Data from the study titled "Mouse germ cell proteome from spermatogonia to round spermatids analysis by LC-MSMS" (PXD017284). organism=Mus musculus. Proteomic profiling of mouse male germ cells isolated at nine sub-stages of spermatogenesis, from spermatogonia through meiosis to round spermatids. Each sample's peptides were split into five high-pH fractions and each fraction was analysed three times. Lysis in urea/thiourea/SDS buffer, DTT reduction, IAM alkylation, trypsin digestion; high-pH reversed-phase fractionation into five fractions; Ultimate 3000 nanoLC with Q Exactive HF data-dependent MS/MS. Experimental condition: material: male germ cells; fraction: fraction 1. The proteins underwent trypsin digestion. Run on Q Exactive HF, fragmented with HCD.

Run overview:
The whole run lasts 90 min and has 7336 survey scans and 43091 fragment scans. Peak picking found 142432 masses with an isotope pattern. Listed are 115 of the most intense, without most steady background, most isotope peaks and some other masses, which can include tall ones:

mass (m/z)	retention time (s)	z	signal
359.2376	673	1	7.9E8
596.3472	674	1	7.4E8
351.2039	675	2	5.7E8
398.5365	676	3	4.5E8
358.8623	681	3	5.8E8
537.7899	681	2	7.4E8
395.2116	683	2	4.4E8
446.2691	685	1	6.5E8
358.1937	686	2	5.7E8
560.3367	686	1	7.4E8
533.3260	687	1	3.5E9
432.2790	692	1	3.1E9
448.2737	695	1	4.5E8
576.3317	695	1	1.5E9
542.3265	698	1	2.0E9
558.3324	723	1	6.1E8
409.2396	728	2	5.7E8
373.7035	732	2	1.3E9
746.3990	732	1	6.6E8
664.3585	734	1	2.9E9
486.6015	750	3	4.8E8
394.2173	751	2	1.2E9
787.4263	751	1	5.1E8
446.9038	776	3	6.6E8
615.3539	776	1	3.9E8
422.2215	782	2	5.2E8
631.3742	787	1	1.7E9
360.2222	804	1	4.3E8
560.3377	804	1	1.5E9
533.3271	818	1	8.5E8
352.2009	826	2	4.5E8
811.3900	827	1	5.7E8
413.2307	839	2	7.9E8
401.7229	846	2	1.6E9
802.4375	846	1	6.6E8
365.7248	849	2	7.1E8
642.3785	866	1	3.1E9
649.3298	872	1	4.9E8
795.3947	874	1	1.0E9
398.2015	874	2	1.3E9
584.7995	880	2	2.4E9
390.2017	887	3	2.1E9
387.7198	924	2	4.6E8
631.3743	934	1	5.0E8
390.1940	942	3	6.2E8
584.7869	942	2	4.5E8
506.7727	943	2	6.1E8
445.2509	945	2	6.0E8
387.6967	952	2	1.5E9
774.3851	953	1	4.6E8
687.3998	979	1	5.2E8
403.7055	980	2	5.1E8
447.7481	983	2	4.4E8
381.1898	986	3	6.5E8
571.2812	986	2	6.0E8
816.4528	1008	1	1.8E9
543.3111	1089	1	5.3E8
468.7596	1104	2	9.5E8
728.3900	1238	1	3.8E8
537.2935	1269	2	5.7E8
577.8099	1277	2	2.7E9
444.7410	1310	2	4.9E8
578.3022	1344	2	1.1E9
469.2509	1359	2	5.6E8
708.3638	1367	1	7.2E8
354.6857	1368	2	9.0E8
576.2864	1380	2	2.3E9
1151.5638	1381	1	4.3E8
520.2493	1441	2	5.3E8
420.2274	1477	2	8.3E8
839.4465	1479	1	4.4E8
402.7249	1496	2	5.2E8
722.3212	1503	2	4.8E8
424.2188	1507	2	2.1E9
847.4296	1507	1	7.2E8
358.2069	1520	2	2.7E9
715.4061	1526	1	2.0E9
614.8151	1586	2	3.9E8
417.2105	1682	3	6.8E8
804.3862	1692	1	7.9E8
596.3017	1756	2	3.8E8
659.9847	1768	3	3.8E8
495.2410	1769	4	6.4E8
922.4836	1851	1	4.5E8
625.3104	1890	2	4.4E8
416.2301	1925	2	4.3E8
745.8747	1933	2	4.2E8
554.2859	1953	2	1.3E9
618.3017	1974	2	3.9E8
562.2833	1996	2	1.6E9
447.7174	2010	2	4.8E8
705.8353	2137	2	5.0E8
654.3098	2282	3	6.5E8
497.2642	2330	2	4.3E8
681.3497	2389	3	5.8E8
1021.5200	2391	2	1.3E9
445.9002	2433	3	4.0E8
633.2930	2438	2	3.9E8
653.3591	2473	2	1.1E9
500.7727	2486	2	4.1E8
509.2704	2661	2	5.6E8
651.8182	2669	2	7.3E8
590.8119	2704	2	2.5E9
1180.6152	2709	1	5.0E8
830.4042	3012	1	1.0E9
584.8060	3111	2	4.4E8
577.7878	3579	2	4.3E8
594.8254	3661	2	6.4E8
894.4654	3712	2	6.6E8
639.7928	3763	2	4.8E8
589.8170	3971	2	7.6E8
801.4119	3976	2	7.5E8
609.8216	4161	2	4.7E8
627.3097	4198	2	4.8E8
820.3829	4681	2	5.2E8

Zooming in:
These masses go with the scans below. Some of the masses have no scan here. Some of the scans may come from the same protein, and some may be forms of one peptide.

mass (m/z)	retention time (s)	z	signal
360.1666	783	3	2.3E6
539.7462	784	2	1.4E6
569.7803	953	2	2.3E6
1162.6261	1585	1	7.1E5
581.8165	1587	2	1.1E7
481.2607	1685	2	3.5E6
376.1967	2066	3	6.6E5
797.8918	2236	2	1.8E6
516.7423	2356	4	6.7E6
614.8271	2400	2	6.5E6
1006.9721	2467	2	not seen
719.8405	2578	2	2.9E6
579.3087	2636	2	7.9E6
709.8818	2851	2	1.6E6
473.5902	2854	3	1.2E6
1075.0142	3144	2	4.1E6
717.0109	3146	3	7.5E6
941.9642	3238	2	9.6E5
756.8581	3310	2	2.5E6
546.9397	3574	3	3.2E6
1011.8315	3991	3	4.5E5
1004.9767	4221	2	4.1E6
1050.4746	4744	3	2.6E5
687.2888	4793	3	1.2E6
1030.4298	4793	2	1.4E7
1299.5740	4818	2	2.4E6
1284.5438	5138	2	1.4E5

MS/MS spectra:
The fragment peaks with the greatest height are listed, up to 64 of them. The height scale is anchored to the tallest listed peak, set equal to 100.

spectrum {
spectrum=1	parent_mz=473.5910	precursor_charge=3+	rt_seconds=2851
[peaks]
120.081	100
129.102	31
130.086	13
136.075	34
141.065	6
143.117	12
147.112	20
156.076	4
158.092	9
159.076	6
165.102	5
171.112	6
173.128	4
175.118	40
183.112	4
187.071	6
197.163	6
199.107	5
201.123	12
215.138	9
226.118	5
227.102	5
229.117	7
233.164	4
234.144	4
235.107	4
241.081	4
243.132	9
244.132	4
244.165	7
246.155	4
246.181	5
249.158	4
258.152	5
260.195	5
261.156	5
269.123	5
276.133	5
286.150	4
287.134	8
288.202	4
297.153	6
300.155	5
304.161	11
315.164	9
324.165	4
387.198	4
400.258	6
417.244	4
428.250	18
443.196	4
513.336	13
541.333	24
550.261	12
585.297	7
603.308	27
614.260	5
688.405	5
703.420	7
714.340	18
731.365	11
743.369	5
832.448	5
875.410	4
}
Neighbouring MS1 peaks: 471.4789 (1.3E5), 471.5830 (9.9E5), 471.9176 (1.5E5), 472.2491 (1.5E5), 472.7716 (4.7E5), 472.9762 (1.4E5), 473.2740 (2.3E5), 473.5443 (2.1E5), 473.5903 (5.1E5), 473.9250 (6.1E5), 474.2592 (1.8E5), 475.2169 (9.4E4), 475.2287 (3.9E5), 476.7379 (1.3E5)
Possible identities:
- KADIIFQEGIER - 99%
Peak assignments: F immonium (120.08) | internal-GI-CO (143.12) | y1-NH3 (158.09) | internal-AD-CO (159.08) | internal-GI (171.11) | y1 (175.12) | b2-NH3 (183.11) | internal-AD (187.07) | internal-DI-CO (201.12) | internal-IE-CO (215.14) | internal-DI (229.12) | internal-IF-CO (233.16) | internal-IE (243.13) | internal-IF (261.16) | internal-FQ (276.13) | y2-H2O (286.15) | y2-NH3 (287.13) | b3-H2O (297.15) | internal-ADI (300.16) | y2 (304.16) | b3 (315.16) | y3 (417.24) | b4 (428.25) | a5 (513.34) | b5 (541.33) | y5-H2O (585.30) | y5 (603.31) | b6 (688.41) | y6-NH3 (714.34) | y6 (731.37)

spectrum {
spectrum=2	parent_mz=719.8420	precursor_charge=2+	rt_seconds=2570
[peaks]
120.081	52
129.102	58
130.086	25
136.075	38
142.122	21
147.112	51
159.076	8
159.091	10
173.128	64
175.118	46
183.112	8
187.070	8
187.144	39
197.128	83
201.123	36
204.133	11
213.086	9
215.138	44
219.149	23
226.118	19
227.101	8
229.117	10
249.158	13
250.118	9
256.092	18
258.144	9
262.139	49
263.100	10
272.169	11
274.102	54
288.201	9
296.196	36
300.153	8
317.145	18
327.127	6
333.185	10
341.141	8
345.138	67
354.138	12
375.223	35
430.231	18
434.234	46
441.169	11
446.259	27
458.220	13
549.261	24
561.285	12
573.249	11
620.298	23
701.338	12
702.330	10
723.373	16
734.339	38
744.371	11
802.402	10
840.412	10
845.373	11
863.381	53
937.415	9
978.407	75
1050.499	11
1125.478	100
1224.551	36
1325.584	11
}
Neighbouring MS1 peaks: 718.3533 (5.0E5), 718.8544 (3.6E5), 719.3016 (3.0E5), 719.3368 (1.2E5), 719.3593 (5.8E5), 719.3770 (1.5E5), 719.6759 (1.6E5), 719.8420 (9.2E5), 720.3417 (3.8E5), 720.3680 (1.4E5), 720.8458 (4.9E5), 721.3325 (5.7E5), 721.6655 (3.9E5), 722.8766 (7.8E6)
Possible identities:
- ITVFDENADTASR - 99%
Peak assignments: F immonium (120.08) | internal-AS (159.08) | internal-TV-CO (173.13) | y1 (175.12) | internal-TV-H2O (183.11) | internal-AD (187.07) | a2 (187.14) | b2-H2O (197.13) | internal-TV (201.12) | b2 (215.14) | internal-FD (263.10) | b3-H2O (296.20) | y3 (333.19) | y4 (434.23) | y5 (549.26) | y6 (620.30) | y7 (734.34) | y8-H2O (845.37) | y8 (863.38) | y9 (978.41) | y10 (1125.48) | y11 (1224.55) | y12 (1325.58)

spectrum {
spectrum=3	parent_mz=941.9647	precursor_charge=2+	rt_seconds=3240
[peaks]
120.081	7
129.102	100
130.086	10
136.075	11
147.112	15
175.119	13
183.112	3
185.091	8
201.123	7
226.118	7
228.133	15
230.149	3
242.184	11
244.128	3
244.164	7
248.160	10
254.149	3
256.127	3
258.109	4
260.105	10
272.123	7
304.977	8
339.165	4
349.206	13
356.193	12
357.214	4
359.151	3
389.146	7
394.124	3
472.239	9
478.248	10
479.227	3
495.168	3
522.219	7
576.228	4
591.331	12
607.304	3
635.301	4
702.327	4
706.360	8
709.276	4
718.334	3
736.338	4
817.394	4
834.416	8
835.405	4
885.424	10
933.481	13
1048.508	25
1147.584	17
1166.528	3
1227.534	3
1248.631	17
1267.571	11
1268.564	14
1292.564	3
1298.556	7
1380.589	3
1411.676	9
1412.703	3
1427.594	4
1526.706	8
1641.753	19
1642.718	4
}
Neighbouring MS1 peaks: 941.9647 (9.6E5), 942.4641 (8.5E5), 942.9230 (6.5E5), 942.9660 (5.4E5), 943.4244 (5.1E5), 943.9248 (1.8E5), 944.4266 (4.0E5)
Possible identities:
- IKDDYTVDVQDLETTK - 99%
Peak assignments: y1-H2O (129.10) | y1-NH3 (130.09) | Y immonium (136.08) | y1 (147.11) | internal-TV-H2O (183.11) | internal-TV (201.12) | internal-VQ (228.13) | y2-H2O (230.15) | b2 (242.18) | internal-KD (244.13) | y2 (248.16) | y3 (349.21) | b3 (357.21) | internal-DDY (394.12) | b4 (472.24) | y4 (478.25) | internal-DDYT (495.17) | internal-KDDY (522.22) | y5 (591.33) | a5 (607.30) | b5 (635.30) | y6 (706.36) | b6-H2O (718.33) | b6 (736.34) | b7-H2O (817.39) | y7 (834.42) | b7 (835.41) | y15++ (885.42) | y8 (933.48) | y9 (1048.51) | y10 (1147.58) | y11 (1248.63) | y12 (1411.68) | y13 (1526.71) | y14 (1641.75)

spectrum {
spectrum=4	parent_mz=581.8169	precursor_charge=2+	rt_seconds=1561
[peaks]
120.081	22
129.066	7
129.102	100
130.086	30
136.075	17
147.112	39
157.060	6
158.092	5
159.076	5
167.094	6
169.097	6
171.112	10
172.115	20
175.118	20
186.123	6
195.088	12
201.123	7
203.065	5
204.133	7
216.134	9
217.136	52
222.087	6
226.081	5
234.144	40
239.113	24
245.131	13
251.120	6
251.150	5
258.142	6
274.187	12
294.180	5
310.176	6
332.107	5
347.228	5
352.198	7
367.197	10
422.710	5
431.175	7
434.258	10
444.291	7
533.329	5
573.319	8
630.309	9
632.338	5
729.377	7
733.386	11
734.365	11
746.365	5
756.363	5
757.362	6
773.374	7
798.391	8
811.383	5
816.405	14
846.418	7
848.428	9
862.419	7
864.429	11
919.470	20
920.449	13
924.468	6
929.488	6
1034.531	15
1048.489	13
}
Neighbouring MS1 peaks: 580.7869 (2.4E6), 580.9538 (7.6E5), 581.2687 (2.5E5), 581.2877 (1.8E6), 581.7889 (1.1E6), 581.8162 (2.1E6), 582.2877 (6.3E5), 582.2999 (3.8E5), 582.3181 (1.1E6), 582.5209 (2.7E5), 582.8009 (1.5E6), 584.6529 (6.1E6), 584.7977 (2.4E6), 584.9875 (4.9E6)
Possible identities:
- KGLSEDVSISK - 99%
Peak assignments: y1-H2O (129.10) | y1-NH3 (130.09) | y1 (147.11) | b2-NH3 (169.10) | b2 (186.12) | y2-H2O (216.13) | y2 (234.14) | b5++ (258.14) | internal-SED (332.11) | y3 (347.23) | internal-SEDV (431.18) | y4 (434.26) | y5 (533.33) | b6 (630.31) | b7 (729.38) | b8-H2O (798.39) | b8 (816.41) | y8-H2O (846.42) | y8 (864.43) | b9 (929.49) | y10 (1034.53)

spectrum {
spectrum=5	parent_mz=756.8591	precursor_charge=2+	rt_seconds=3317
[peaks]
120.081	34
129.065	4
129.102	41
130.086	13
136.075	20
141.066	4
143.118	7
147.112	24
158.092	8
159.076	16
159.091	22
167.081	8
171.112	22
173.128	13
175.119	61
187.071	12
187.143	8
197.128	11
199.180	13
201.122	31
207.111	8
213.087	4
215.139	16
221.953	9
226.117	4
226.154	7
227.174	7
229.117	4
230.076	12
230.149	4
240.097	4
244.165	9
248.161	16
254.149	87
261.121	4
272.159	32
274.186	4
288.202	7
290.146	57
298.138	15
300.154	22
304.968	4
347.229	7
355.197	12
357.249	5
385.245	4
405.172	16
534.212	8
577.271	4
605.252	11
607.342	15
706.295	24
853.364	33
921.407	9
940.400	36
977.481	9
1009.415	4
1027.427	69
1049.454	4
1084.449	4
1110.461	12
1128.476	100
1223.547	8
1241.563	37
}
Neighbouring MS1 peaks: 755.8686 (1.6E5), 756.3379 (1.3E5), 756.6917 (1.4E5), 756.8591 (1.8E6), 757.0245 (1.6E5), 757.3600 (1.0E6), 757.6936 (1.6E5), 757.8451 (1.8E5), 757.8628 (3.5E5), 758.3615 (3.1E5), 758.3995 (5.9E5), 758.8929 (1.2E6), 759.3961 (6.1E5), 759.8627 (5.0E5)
Possible identities:
- ASILTSSFTAEDDR - 99%
Peak assignments: F immonium (120.08) | b2-H2O (141.07) | y1-NH3 (158.09) | b2 (159.08) | internal-SI-CO (173.13) | y1 (175.12) | internal-LT-CO (187.14) | internal-LT-H2O (197.13) | internal-IL-CO (199.18) | internal-SI (201.12) | internal-LT (215.14) | internal-IL (227.17) | a3 (244.17) | b3-H2O (254.15) | b3 (272.16) | y2 (290.15) | a4 (357.25) | b4 (385.25) | y3 (405.17) | y4 (534.21) | y5 (605.25) | y6 (706.30) | y7 (853.36) | y8 (940.40) | y9-H2O (1009.42) | y9 (1027.43) | y10-H2O (1110.46) | y10 (1128.48) | y11-H2O (1223.55) | y11 (1241.56)

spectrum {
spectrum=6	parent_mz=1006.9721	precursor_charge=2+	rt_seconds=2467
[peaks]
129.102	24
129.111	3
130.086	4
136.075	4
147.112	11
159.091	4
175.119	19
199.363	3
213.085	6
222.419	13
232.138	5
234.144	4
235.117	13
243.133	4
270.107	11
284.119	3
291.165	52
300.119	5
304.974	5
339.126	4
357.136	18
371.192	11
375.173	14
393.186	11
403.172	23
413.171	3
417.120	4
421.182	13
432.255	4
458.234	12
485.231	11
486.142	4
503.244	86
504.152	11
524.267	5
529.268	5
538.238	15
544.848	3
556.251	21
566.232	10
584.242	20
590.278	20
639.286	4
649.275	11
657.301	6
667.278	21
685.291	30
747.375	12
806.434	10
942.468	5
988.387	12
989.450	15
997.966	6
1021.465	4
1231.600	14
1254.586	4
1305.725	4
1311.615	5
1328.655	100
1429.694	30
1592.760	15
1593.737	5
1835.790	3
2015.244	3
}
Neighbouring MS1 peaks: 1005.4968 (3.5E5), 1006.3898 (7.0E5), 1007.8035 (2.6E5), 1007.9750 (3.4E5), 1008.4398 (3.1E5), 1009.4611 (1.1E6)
Possible identities:
- EGPHYTPPISNYQAPEGR - 99%
Peak assignments: R immonium (129.11) | Y immonium (136.08) | y1 (175.12) | y2 (232.14) | internal-PH (235.12) | b3 (284.12) | a4 (393.19) | b4-H2O (403.17) | b4 (421.18) | y4 (458.23) | y5 (529.27) | a5 (556.25) | b5-H2O (566.23) | b5 (584.24) | b6-H2O (667.28) | b6 (685.29) | prec-H2O++ (997.97) | y9 (1021.47) | y11 (1231.60) | y12-NH3 (1311.62) | y12 (1328.66) | y13 (1429.69) | y14 (1592.76)

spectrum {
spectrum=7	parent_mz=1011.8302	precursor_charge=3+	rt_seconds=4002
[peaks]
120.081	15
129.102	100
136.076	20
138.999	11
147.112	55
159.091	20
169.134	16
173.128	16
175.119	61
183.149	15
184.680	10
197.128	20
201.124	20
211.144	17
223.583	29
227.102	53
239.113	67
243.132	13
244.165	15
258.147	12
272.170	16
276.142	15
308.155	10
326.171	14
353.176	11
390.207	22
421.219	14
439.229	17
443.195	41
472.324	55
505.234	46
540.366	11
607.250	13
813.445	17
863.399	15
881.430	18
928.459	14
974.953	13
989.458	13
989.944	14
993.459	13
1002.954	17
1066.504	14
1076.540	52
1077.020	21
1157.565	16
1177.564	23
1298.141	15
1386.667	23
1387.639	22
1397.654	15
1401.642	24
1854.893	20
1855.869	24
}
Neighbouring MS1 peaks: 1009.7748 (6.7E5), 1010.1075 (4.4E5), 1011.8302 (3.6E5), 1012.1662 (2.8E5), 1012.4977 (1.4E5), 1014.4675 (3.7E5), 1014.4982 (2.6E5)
Possible identities:
- HTVTPVMDPSLPEVKEDEQSPEDALLR at M+1 - 90%
Peak assignments: y1 (175.12) | b2 (239.11) | internal-PEV (326.17) | b4-H2O (421.22) | b4 (439.23) | internal-PVMD (443.20) | y4 (472.32) | y7 (813.45) | b8-H2O (863.40) | y19++ (1076.54) | b13-H2O (1386.67) | y12 (1401.64) | y16 (1854.89)

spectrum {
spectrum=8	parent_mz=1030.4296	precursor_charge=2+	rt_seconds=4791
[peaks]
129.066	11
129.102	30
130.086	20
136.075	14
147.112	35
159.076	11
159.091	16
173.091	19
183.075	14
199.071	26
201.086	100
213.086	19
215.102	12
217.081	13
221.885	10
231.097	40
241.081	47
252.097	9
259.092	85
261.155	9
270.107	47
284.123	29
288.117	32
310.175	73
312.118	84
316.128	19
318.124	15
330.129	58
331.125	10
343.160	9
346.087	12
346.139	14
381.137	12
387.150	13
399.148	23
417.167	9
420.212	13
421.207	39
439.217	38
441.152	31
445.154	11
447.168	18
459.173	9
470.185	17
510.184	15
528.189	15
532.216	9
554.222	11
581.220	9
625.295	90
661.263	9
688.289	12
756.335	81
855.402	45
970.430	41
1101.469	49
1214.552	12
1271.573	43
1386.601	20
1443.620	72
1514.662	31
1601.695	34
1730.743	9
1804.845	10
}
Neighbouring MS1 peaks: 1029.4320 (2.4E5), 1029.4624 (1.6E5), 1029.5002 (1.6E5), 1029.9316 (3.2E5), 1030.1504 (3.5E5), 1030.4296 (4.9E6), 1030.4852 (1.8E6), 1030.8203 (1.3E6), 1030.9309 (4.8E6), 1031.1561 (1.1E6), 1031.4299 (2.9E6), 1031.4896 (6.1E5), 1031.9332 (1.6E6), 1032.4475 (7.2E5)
Possible identities:
- EEAESAGDGLMDVMWEYK - 99%
Peak assignments: internal-AG (129.07) | y1-H2O (129.10) | y1-NH3 (130.09) | Y immonium (136.08) | y1 (147.11) | internal-SA (159.08) | W immonium (159.09) | internal-EA-CO (173.09) | internal-EA-H2O (183.08) | internal-ES-H2O (199.07) | internal-EA (201.09) | internal-DV (215.10) | internal-ES (217.08) | a2 (231.10) | b2-H2O (241.08) | b2 (259.09) | internal-AES-H2O (270.11) | internal-AES (288.12) | y2 (310.18) | b3-H2O (312.12) | internal-WE (316.13) | internal-MW (318.12) | b3 (330.13) | internal-SAGD (331.13) | internal-GDGL (343.16) | internal-MDV (346.14) | y3-H2O (421.21) | y3 (439.22) | internal-MWE (447.17) | b4 (459.17) | b5-H2O (528.19) | y4 (625.30) | y5 (756.34) | y6 (855.40) | y7 (970.43) | y8 (1101.47) | y9 (1214.55) | y10 (1271.57) | y11 (1386.60) | y12 (1443.62) | y13 (1514.66) | y14 (1601.70) | y15 (1730.74)

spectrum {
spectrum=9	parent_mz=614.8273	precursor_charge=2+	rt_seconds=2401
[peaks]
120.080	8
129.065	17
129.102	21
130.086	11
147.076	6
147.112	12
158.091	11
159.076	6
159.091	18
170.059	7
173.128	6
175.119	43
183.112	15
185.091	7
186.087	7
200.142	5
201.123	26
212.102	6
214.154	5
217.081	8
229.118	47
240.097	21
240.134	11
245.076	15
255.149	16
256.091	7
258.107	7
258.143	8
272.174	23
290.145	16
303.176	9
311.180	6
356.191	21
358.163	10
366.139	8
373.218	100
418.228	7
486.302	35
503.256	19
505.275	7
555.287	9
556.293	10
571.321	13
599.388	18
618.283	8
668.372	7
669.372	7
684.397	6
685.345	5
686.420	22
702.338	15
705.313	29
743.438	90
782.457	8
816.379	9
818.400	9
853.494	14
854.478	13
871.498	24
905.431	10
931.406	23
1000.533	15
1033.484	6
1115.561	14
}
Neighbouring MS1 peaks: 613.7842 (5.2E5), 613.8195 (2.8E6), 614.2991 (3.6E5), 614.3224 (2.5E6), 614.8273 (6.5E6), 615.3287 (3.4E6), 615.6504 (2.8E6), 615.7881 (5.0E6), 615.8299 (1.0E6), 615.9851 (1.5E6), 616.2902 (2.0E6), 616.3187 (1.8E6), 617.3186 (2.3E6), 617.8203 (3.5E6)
Possible identities:
- LDEQGSIIPTR - 99%
Peak assignments: y1-NH3 (158.09) | y1 (175.12) | internal-QG (186.09) | a2 (201.12) | internal-DE-CO (217.08) | b2 (229.12) | internal-EQ-H2O (240.10) | internal-GSI-H2O (240.13) | internal-DE (245.08) | internal-EQ (258.11) | internal-GSI (258.14) | y3-NH3 (356.19) | b3 (358.16) | y3 (373.22) | y4 (486.30) | y5 (599.39) | y6 (686.42) | y7 (743.44) | y8-H2O (853.49) | y8-NH3 (854.48) | y8 (871.50) | y9 (1000.53) | y10 (1115.56)

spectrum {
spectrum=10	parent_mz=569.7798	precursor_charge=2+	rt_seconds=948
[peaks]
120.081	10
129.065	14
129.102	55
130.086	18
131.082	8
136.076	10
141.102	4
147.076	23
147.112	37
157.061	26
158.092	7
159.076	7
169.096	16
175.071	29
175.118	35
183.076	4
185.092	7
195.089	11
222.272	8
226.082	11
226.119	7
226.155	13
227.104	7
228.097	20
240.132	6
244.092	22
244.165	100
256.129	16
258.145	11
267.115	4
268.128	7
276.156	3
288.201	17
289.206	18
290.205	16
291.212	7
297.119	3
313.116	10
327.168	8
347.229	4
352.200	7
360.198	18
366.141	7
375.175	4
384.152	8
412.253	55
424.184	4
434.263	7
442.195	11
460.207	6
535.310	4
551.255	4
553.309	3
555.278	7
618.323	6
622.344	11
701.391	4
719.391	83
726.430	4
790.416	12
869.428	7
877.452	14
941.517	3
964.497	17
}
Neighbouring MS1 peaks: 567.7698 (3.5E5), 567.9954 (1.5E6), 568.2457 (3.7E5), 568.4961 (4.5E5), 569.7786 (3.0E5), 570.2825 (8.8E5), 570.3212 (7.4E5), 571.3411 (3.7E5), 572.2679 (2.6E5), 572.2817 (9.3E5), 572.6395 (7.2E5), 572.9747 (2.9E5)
Possible identities:
- SSSSAPSTSSIK - 99%
Peak assignments: y1-H2O (129.10) | y1-NH3 (130.09) | a2 (147.08) | y1 (147.11) | b2-H2O (157.06) | b2 (175.07) | b3-H2O (244.09) | internal-SAP (256.13) | y3 (347.23) | y7++ (360.20) | y4 (434.26) | y5 (535.31) | y6 (622.34) | y7-H2O (701.39) | y7 (719.39) | y8 (790.42) | y9 (877.45) | y10 (964.50)

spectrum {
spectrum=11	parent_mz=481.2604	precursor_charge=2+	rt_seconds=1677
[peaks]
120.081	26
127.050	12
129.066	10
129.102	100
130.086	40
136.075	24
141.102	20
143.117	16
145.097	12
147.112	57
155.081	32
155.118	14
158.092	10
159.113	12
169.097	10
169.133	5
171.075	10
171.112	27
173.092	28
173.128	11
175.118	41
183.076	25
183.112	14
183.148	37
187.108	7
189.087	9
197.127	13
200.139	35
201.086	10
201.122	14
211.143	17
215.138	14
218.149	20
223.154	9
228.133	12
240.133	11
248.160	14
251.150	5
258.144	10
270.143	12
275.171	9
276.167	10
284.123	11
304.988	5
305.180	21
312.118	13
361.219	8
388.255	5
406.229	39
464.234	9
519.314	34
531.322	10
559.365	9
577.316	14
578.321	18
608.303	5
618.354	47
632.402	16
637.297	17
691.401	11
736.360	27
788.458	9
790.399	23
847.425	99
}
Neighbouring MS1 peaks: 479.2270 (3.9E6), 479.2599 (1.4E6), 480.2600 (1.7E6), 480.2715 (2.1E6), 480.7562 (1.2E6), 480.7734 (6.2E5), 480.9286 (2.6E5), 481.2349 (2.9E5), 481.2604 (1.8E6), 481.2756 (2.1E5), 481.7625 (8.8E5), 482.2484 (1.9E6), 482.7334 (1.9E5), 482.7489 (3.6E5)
Possible identities:
- EAELLTSAK - 99%
Peak assignments: y1-H2O (129.10) | y1-NH3 (130.09) | y1 (147.11) | a2 (173.09) | b2-H2O (183.08) | y2-H2O (200.14) | b2 (201.09) | y2-NH3 (201.12) | y2 (218.15) | y3 (305.18) | b3-H2O (312.12) | y4 (406.23) | y5 (519.31) | y6 (632.40)

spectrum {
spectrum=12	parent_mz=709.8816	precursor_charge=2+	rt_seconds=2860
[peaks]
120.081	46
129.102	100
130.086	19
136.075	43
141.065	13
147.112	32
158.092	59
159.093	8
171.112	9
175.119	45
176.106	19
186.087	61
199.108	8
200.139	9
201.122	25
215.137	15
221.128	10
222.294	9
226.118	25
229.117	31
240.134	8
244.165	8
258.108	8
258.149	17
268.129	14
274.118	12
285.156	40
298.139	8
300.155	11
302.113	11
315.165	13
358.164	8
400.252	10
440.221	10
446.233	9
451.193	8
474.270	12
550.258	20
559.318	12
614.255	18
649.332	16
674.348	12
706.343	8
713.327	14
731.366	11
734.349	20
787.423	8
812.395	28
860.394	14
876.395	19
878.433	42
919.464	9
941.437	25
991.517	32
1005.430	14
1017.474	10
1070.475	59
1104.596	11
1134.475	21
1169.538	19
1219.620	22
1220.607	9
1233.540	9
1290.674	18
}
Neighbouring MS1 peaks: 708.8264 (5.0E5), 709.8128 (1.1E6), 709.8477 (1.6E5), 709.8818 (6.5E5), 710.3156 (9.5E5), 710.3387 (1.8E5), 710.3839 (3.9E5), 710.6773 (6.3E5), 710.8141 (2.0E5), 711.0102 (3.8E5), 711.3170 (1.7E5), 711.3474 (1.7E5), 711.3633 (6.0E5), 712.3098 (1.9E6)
Same neutral mass as scan 1, in a different charge state and at about the same time. The peaks in common include that scan's b3, y1 and y6.
Possible identities:
- KADIIFQEGIER - 99%
Peak assignments: F immonium (120.08) | y1-NH3 (158.09) | y1 (175.12) | b2 (200.14) | b3-NH3 (298.14) | internal-ADI (300.16) | b3 (315.17) | y4 (474.27) | y6 (731.37) | y7 (878.43) | y8 (991.52) | y9 (1104.60) | y10 (1219.62) | y11 (1290.67)
Another precursor seems to contribute: NAVEEYVYEM[+15.9949]R, charge 2, m/z 709.81; its peaks: b2 (186.09) | b3 (285.16) | y3 (451.19) | y4 (614.26) | y5 (713.33) | y6 (876.40) | y7 (1005.43) | y8 (1134.48) | y9 (1233.54)

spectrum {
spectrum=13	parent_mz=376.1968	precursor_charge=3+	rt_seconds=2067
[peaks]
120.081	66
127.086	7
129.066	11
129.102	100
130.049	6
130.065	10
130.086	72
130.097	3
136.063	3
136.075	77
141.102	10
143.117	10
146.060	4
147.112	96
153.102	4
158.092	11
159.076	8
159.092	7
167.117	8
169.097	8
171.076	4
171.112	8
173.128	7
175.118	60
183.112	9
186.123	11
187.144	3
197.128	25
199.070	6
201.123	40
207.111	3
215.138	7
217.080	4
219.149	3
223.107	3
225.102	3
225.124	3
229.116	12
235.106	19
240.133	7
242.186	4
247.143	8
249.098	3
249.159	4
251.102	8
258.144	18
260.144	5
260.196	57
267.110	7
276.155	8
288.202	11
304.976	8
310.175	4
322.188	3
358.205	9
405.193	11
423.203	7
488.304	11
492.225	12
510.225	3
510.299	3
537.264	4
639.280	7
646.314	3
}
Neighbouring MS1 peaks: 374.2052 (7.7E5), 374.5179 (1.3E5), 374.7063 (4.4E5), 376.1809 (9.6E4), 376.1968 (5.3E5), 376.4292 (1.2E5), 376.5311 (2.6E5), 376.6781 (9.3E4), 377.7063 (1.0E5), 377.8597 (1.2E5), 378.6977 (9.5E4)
Possible identities:
- KMYSEIDIK - 95%
Peak assignments: y1-H2O (129.10) | y1-NH3 (130.09) | Y immonium (136.08) | y1 (147.11) | y2-H2O (242.19) | b2 (260.14) | y2 (260.20) | b3-H2O (405.19) | b3 (423.20) | y4 (488.30) | b4-H2O (492.23) | b5 (639.28)

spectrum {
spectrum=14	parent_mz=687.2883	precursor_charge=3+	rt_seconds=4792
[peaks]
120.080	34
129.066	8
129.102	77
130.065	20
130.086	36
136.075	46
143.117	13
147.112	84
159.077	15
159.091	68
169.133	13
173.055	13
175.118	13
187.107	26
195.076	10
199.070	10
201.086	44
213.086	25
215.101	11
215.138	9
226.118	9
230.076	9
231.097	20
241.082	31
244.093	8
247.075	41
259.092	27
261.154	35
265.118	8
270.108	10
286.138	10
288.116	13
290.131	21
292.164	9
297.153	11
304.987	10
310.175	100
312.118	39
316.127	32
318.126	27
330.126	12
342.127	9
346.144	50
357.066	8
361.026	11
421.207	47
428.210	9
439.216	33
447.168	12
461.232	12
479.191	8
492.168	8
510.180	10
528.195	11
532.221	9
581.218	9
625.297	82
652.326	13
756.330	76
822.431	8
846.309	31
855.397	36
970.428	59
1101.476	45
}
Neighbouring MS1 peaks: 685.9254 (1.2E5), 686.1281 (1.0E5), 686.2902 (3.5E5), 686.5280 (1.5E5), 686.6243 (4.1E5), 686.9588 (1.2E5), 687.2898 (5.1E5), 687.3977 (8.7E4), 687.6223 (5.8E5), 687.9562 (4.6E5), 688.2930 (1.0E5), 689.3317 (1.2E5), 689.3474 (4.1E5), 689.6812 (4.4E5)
The same neutral mass as scan 8, in a different charge state and at about the same time. Shared peaks include scan 8's y1, y2, y3, y4, y5, y6, y7 and y8.
Possible identities:
- EEAESAGDGLMDVMWEYK - 99%
Peak assignments: internal-AG (129.07) | y1-H2O (129.10) | y1-NH3 (130.09) | Y immonium (136.08) | y1 (147.11) | internal-SA (159.08) | W immonium (159.09) | internal-GD (173.06) | internal-DV-CO (187.11) | internal-EA (201.09) | internal-DV (215.10) | internal-GDG (230.08) | a2 (231.10) | b2-H2O (241.08) | internal-AGD (244.09) | internal-MD (247.08) | b2 (259.09) | internal-AES-H2O (270.11) | internal-DGL (286.14) | internal-AES (288.12) | internal-MW-CO (290.13) | y2-H2O (292.16) | y2 (310.18) | b3-H2O (312.12) | internal-WE (316.13) | internal-MW (318.13) | b3 (330.13) | internal-MDV (346.14) | y3-H2O (421.21) | y6++ (428.21) | y3 (439.22) | internal-MWE (447.17) | internal-WEY (479.19) | b5-H2O (528.20) | internal-DVMW (532.22) | y4 (625.30) | y5 (756.33) | b9 (846.31) | y6 (855.40) | y7 (970.43) | y8 (1101.48)

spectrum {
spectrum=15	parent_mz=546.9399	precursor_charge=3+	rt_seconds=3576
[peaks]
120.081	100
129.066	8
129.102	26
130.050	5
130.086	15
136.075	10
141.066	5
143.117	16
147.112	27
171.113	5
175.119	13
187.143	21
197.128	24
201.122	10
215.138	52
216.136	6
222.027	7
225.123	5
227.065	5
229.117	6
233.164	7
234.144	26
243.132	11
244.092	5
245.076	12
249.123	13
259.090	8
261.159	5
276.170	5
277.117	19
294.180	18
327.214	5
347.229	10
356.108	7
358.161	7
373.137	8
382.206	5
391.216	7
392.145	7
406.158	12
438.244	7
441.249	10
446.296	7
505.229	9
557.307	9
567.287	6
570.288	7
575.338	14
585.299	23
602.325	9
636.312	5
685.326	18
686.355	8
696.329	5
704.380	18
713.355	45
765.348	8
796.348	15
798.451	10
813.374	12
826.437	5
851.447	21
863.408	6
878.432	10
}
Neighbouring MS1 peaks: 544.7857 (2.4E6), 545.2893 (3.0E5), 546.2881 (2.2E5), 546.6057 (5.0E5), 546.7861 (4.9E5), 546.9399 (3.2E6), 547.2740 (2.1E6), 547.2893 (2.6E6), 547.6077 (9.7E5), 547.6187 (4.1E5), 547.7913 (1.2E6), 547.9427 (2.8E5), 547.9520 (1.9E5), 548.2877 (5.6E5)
Possible identities:
- GLREEQIQDEFFK - 99%
Peak assignments: F immonium (120.08) | y1-H2O (129.10) | y1-NH3 (130.09) | a2 (143.12) | y1 (147.11) | b2 (171.11) | internal-DE-H2O (227.07) | internal-QD (244.09) | internal-DE (245.08) | internal-EF-CO (249.12) | internal-EE (259.09) | y2-H2O (276.17) | internal-EF (277.12) | y2 (294.18) | b3 (327.21) | internal-QDE (373.14) | internal-DEF (392.15) | b4-H2O (438.24) | y3 (441.25) | b5-H2O (567.29) | y4 (570.29) | b5 (585.30) | y5 (685.33) | b6-NH3 (696.33) | b6 (713.36) | y6-NH3 (796.35) | y6 (813.37) | b7 (826.44)
Another precursor seems to contribute: ELFEEVISK, charge 2, m/z 547.29; its peaks: y2 (234.14) | b2 (243.13) | y3 (347.23) | y4 (446.30) | y5 (575.34) | y6 (704.38) | y7 (851.45)

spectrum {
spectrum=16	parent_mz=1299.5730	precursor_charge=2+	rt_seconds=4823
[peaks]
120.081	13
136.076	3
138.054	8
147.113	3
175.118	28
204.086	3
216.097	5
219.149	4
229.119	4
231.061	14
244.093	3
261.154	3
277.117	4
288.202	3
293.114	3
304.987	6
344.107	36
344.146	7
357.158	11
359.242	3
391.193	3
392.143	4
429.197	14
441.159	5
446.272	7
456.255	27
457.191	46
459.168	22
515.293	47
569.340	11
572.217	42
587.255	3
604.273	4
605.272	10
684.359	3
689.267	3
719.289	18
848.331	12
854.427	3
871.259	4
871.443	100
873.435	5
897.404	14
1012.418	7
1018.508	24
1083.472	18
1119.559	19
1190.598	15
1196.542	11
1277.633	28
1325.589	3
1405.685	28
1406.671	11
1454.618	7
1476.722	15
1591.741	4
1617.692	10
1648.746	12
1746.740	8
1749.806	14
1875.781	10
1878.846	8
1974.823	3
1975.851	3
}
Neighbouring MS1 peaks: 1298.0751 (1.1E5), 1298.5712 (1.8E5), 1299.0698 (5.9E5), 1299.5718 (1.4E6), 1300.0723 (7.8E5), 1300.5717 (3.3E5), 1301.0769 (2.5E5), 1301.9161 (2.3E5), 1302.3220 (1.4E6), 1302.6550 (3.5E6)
Possible identities:
- VFGTSMVEEYEEIADSQYQSER at M+1 - 90%
Peak assignments: F immonium (120.08) | Y immonium (136.08) | y1 (175.12) | a2 (219.15) | y3 (391.19) | b6-H2O (605.27) | y7 (897.40) | y8 (1012.42) | y9 (1083.47) | y10 (1196.54) | y11 (1325.59) | y12 (1454.62) | y13 (1617.69) | y14 (1746.74) | y15 (1875.78) | y16 (1974.82)

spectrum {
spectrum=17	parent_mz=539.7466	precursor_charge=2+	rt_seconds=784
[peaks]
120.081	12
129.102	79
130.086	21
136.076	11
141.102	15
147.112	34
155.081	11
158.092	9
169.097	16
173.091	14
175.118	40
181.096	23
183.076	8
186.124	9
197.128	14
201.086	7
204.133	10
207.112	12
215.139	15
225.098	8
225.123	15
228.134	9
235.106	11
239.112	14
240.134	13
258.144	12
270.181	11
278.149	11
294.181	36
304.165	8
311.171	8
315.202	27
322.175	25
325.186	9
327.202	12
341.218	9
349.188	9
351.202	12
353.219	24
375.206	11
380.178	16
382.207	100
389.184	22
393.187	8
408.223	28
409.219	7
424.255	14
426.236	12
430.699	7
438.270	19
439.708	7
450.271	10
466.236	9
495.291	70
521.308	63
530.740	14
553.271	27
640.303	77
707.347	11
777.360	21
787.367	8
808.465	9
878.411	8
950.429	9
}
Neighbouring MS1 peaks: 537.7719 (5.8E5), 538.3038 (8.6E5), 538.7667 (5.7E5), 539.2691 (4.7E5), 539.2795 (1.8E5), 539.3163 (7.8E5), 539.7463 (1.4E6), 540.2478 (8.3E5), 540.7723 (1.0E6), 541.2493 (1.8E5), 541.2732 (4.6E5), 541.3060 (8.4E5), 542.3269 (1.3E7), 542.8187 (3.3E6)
Possible identities:
- EATHSSGFSR - 99%
Peak assignments: F immonium (120.08) | y1-NH3 (158.09) | a2 (173.09) | y1 (175.12) | b2-H2O (183.08) | b2 (201.09) | y7-H2O++ (380.18) | y7++ (389.18) | y3 (409.22) | y8-H2O++ (430.70) | y8++ (439.71) | y4 (466.24) | prec-H2O++ (530.74) | y5 (553.27) | y6 (640.30) | y7 (777.36) | y8 (878.41)

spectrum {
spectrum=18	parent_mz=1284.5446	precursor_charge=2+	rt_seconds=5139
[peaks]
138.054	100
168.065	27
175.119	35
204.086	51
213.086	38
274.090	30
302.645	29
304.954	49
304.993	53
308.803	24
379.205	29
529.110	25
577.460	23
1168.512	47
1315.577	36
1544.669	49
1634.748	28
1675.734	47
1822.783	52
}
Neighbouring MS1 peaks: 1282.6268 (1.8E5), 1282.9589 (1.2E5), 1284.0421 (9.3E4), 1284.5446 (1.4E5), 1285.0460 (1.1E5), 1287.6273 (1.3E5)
Possible identities:
- DPDTSTQFMTQFDEELSSEFGR at M+1 - 90%
Peak assignments: y1 (175.12) | b2 (213.09) | y3 (379.21) | y10 (1168.51) | y11 (1315.58) | y13 (1544.67) | y14 (1675.73) | y15 (1822.78)

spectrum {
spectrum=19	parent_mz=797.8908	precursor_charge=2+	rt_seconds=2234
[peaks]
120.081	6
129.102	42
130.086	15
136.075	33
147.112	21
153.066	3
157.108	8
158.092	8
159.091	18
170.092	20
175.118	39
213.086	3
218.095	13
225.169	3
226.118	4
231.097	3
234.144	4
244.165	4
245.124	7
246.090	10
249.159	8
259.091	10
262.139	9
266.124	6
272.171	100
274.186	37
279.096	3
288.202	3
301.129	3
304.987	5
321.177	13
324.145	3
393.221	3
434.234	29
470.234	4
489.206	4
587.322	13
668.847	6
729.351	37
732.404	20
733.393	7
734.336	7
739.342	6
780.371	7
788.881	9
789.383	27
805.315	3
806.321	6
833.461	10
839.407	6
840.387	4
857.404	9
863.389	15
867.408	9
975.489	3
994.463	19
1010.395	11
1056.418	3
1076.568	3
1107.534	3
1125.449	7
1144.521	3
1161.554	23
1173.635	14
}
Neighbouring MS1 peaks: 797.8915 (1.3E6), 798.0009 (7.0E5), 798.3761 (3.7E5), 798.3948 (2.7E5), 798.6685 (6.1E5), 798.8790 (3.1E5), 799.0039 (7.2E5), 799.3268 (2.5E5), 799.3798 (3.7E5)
Relative to scan 2, the neutral mass is about 156.10 Da heavier. The peaks in common include that scan's y1, y4, y7 and y8.
Possible identities:
- RITVFDENADTASR - 90%
Peak assignments: F immonium (120.08) | y1-H2O (157.11) | y1-NH3 (158.09) | y1 (175.12) | y2-NH3 (245.12) | y4 (434.23) | b6 (732.40) | y7 (734.34) | prec-H2O++ (788.88) | prec-NH3++ (789.38) | y8 (863.39) | b8 (975.49) | b10-NH3 (1144.52) | b10 (1161.55)

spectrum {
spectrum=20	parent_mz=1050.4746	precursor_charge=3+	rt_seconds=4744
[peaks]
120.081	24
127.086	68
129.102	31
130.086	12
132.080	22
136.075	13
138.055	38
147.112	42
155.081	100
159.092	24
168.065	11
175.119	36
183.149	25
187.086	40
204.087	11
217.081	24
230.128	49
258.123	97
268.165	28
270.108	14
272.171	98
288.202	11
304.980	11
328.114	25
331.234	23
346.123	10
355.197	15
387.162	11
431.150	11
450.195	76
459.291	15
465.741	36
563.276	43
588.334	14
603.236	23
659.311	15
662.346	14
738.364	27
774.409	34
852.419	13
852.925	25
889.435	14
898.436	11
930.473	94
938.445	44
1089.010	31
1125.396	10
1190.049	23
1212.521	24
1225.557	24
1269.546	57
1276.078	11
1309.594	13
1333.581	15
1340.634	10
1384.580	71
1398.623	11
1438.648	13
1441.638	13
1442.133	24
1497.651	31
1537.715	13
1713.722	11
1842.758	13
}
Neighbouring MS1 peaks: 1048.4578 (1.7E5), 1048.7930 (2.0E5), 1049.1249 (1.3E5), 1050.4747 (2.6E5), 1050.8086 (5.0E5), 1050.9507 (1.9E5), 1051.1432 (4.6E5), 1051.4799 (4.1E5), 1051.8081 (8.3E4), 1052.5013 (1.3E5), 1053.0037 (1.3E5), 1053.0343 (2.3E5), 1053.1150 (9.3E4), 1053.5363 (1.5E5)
Possible identities:
- GPLSEDTASDSVDGDLDSVMLDPERFEPR - 99%
Peak assignments: F immonium (120.08) | a2 (127.09) | b2 (155.08) | y1 (175.12) | b3 (268.17) | y2 (272.17) | internal-EDT-H2O (328.11) | internal-EDT (346.12) | b4 (355.20) | y7++ (465.74) | internal-PERFE (659.31) | y12++ (738.36) | y14++ (852.42) | y14++ M+1 (852.93) | y7 (930.47) | y16++ (938.45) | y19++ (1089.01) | y22++ (1225.56) | y23++ (1276.08) | y24++ (1333.58) | y26++ (1441.64) | y26++ M+1 (1442.13)

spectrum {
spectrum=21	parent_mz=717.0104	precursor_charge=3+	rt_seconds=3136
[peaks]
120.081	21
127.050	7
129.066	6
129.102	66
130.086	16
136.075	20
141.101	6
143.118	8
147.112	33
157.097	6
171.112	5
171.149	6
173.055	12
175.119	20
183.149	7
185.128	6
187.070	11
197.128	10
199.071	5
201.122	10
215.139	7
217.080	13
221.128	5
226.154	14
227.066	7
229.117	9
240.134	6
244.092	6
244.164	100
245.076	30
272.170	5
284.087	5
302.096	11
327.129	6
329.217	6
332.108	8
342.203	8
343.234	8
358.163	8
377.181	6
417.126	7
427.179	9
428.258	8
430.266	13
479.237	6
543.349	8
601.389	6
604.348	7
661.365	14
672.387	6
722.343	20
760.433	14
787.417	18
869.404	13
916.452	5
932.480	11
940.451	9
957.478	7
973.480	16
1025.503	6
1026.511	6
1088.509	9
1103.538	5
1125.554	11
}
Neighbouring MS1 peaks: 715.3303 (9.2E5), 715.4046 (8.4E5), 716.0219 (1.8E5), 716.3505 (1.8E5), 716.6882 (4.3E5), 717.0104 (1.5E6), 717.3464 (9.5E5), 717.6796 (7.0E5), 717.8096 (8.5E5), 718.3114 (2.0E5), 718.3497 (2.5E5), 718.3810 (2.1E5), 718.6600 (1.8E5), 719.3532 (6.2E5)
Possible identities:
- KVTFQGVGDEDGEDEISVPK - 99%
Peak assignments: F immonium (120.08) | y1-H2O (129.10) | y1-NH3 (130.09) | y1 (147.11) | y2-H2O (226.15) | y2 (244.16) | internal-GDE-H2O (284.09) | internal-GDE (302.10) | b3 (329.22) | y3 (343.23) | internal-DEI (358.16) | internal-TFQ (377.18) | internal-GDED (417.13) | y4 (430.27) | y5 (543.35) | b5 (604.35) | b6 (661.37) | y6 (672.39) | b7 (760.43) | y7 (787.42) | y8 (916.45) | b9 (932.48) | y9 (973.48) | y10 (1088.51)

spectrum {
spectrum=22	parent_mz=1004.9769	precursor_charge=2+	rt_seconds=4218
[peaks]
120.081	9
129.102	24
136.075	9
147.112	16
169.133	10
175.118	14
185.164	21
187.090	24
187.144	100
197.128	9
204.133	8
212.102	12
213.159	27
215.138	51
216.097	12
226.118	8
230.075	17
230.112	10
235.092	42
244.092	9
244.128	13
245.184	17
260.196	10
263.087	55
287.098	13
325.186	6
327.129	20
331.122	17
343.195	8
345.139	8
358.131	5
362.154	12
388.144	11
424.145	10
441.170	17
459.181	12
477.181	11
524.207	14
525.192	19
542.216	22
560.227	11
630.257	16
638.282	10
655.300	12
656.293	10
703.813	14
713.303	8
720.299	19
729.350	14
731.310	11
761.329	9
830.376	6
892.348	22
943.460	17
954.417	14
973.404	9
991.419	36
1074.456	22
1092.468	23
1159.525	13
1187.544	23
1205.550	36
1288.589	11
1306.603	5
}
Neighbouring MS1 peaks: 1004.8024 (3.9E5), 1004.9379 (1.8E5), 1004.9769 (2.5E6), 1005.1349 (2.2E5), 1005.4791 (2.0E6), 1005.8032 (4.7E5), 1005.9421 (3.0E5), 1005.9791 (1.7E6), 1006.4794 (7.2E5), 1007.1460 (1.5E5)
Possible identities:
- MMVDKDGDVTITNDGATIL - 99%
Peak assignments: internal-GAT-H2O (212.10) | internal-GAT (230.11) | a2 (235.09) | internal-DGA (244.09) | y2 (245.18) | b2 (263.09) | internal-NDG (287.10) | internal-TND (331.12) | internal-VDK (343.20) | internal-DGAT (345.14) | internal-NDGA (358.13) | b3 (362.15) | internal-TNDG (388.14) | b4 (477.18) | b6 (720.30) | b8 (892.35) | b9-H2O (973.40) | b9 (991.42) | b10-H2O (1074.46) | b10 (1092.47) | b11-H2O (1187.54) | b11 (1205.55) | b12-H2O (1288.59) | b12 (1306.60)

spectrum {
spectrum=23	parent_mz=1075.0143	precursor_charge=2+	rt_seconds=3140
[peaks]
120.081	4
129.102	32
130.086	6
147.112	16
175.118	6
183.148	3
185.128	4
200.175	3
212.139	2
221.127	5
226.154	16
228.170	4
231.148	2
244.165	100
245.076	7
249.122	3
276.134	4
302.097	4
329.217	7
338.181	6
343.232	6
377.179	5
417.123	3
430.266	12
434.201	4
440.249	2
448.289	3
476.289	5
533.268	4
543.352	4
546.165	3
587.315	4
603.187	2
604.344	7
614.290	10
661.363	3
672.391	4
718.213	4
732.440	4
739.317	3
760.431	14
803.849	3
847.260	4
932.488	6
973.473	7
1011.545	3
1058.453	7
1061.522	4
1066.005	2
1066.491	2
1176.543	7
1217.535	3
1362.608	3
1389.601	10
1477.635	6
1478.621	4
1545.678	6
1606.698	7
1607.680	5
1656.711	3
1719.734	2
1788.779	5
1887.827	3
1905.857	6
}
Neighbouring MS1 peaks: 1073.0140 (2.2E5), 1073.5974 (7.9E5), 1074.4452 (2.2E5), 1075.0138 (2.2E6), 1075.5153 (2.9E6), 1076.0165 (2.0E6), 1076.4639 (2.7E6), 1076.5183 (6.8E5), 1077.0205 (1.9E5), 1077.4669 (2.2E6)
Same neutral mass as scan 21, at another charge and at about the same time. Recurring here: scan 21's b9, y1, y2, y3, y4, y5, y6 and y9.
Possible identities:
- KVTFQGVGDEDGEDEISVPK - 99%
Peak assignments: F immonium (120.08) | y1-H2O (129.10) | y1-NH3 (130.09) | y1 (147.11) | a2 (200.18) | internal-TF-CO (221.13) | y2-H2O (226.15) | b2 (228.17) | y2 (244.17) | internal-DE (245.08) | internal-TF (249.12) | internal-FQ (276.13) | internal-GDE (302.10) | b3 (329.22) | y3 (343.23) | internal-TFQ (377.18) | internal-GDED (417.12) | y4 (430.27) | internal-TFQG (434.20) | a4 (448.29) | b4 (476.29) | y5 (543.35) | b5-NH3 (587.32) | b5 (604.34) | b6 (661.36) | y6 (672.39) | a7 (732.44) | b14++ (739.32) | b7 (760.43) | b15++ (803.85) | b9 (932.49) | y9 (973.47) | b10 (1061.52) | prec-H2O++ (1066.01) | prec-NH3++ (1066.49) | b11 (1176.54) | y11 (1217.54) | b13 (1362.61) | y13 (1389.60) | b14 (1477.64) | y15 (1545.68) | b15 (1606.70) | y16-NH3 (1656.71) | b17-H2O (1788.78) | b18-H2O (1887.83) | b18 (1905.86)

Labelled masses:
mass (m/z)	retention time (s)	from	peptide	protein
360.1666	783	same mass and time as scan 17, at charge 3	EATHSSGFSR	Bub1b
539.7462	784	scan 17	EATHSSGFSR	Bub1b
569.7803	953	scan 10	SSSSAPSTSSIK	Bub1b
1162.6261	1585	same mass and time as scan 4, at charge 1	KGLSEDVSISK	Eftud2
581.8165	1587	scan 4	KGLSEDVSISK	Eftud2
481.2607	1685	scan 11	EAELLTSAK	Bub1b
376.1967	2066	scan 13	KMYSEIDIK	Eftud2
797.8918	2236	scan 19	RITVFDENADTASR	Bub1b
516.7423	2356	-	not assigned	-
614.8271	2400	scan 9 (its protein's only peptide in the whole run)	LDEQGSIIPTR	Anapc4 (rests on one peptide)
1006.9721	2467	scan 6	EGPHYTPPISNYQAPEGR	Mrpl40
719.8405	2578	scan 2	ITVFDENADTASR	Bub1b
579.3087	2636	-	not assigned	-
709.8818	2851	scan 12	KADIIFQEGIER	Bub1b
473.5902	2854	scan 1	KADIIFQEGIER	Bub1b
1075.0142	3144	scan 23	KVTFQGVGDEDGEDEISVPK	Cd2bp2
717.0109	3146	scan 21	KVTFQGVGDEDGEDEISVPK	Cd2bp2
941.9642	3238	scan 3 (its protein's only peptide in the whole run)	IKDDYTVDVQDLETTK	Suco (rests on one peptide)
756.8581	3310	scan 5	ASILTSSFTAEDDR	Nek3
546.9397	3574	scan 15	GLREEQIQDEFFK	Armt1
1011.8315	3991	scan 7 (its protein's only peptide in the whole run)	HTVTPVMDPSLPEVKEDEQSPEDALLR at M+1	Suco (rests on one peptide)
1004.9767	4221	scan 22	MMVDKDGDVTITNDGATIL	Cct5
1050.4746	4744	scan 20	GPLSEDTASDSVDGDLDSVMLDPERFEPR	Nek3
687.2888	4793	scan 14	EEAESAGDGLMDVMWEYK	Cd2bp2
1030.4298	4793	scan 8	EEAESAGDGLMDVMWEYK	Cd2bp2
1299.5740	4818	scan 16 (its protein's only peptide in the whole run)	VFGTSMVEEYEEIADSQYQSER at M+1	Suco (rests on one peptide)
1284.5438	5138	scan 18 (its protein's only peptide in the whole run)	DPDTSTQFMTQFDEELSSEFGR at M+1	Pebp4 (rests on one peptide)

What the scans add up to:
- Scans 1, 2, 10, 11, 12, 17 and 19: 6 peptides of Mitotic checkpoint serine/threonine-protein kinase BUB1 beta (Bub1b, Q9Z1S0). These scans cover residues 164-175, 264-277, 422-430 and 667-688 of its 1052 residues.
- Scans 3, 7 and 16: 3 peptides of SUN domain-containing ossification factor (Suco, Q8C341). These scans cover residues 86-101, 447-468 and 848-874 of its 1250 residues.
- Scans 4 and 13: 2 peptides of 116 kDa U5 small nuclear ribonucleoprotein component (Eftud2, O08810). These scans cover residues 645-653 and 940-950 of its 971 residues.
- Scans 5 and 20: 2 peptides of Serine/threonine-protein kinase Nek3 (Nek3, Q9R0A5). These scans cover residues 378-391 and 443-471 of its 511 residues.
- Scans 8, 14, 21 and 23: 2 peptides of CD2 antigen cytoplasmic tail-binding protein 2 (Cd2bp2, Q9CWK3). These scans cover residues 5-24 and 270-287 of its 342 residues.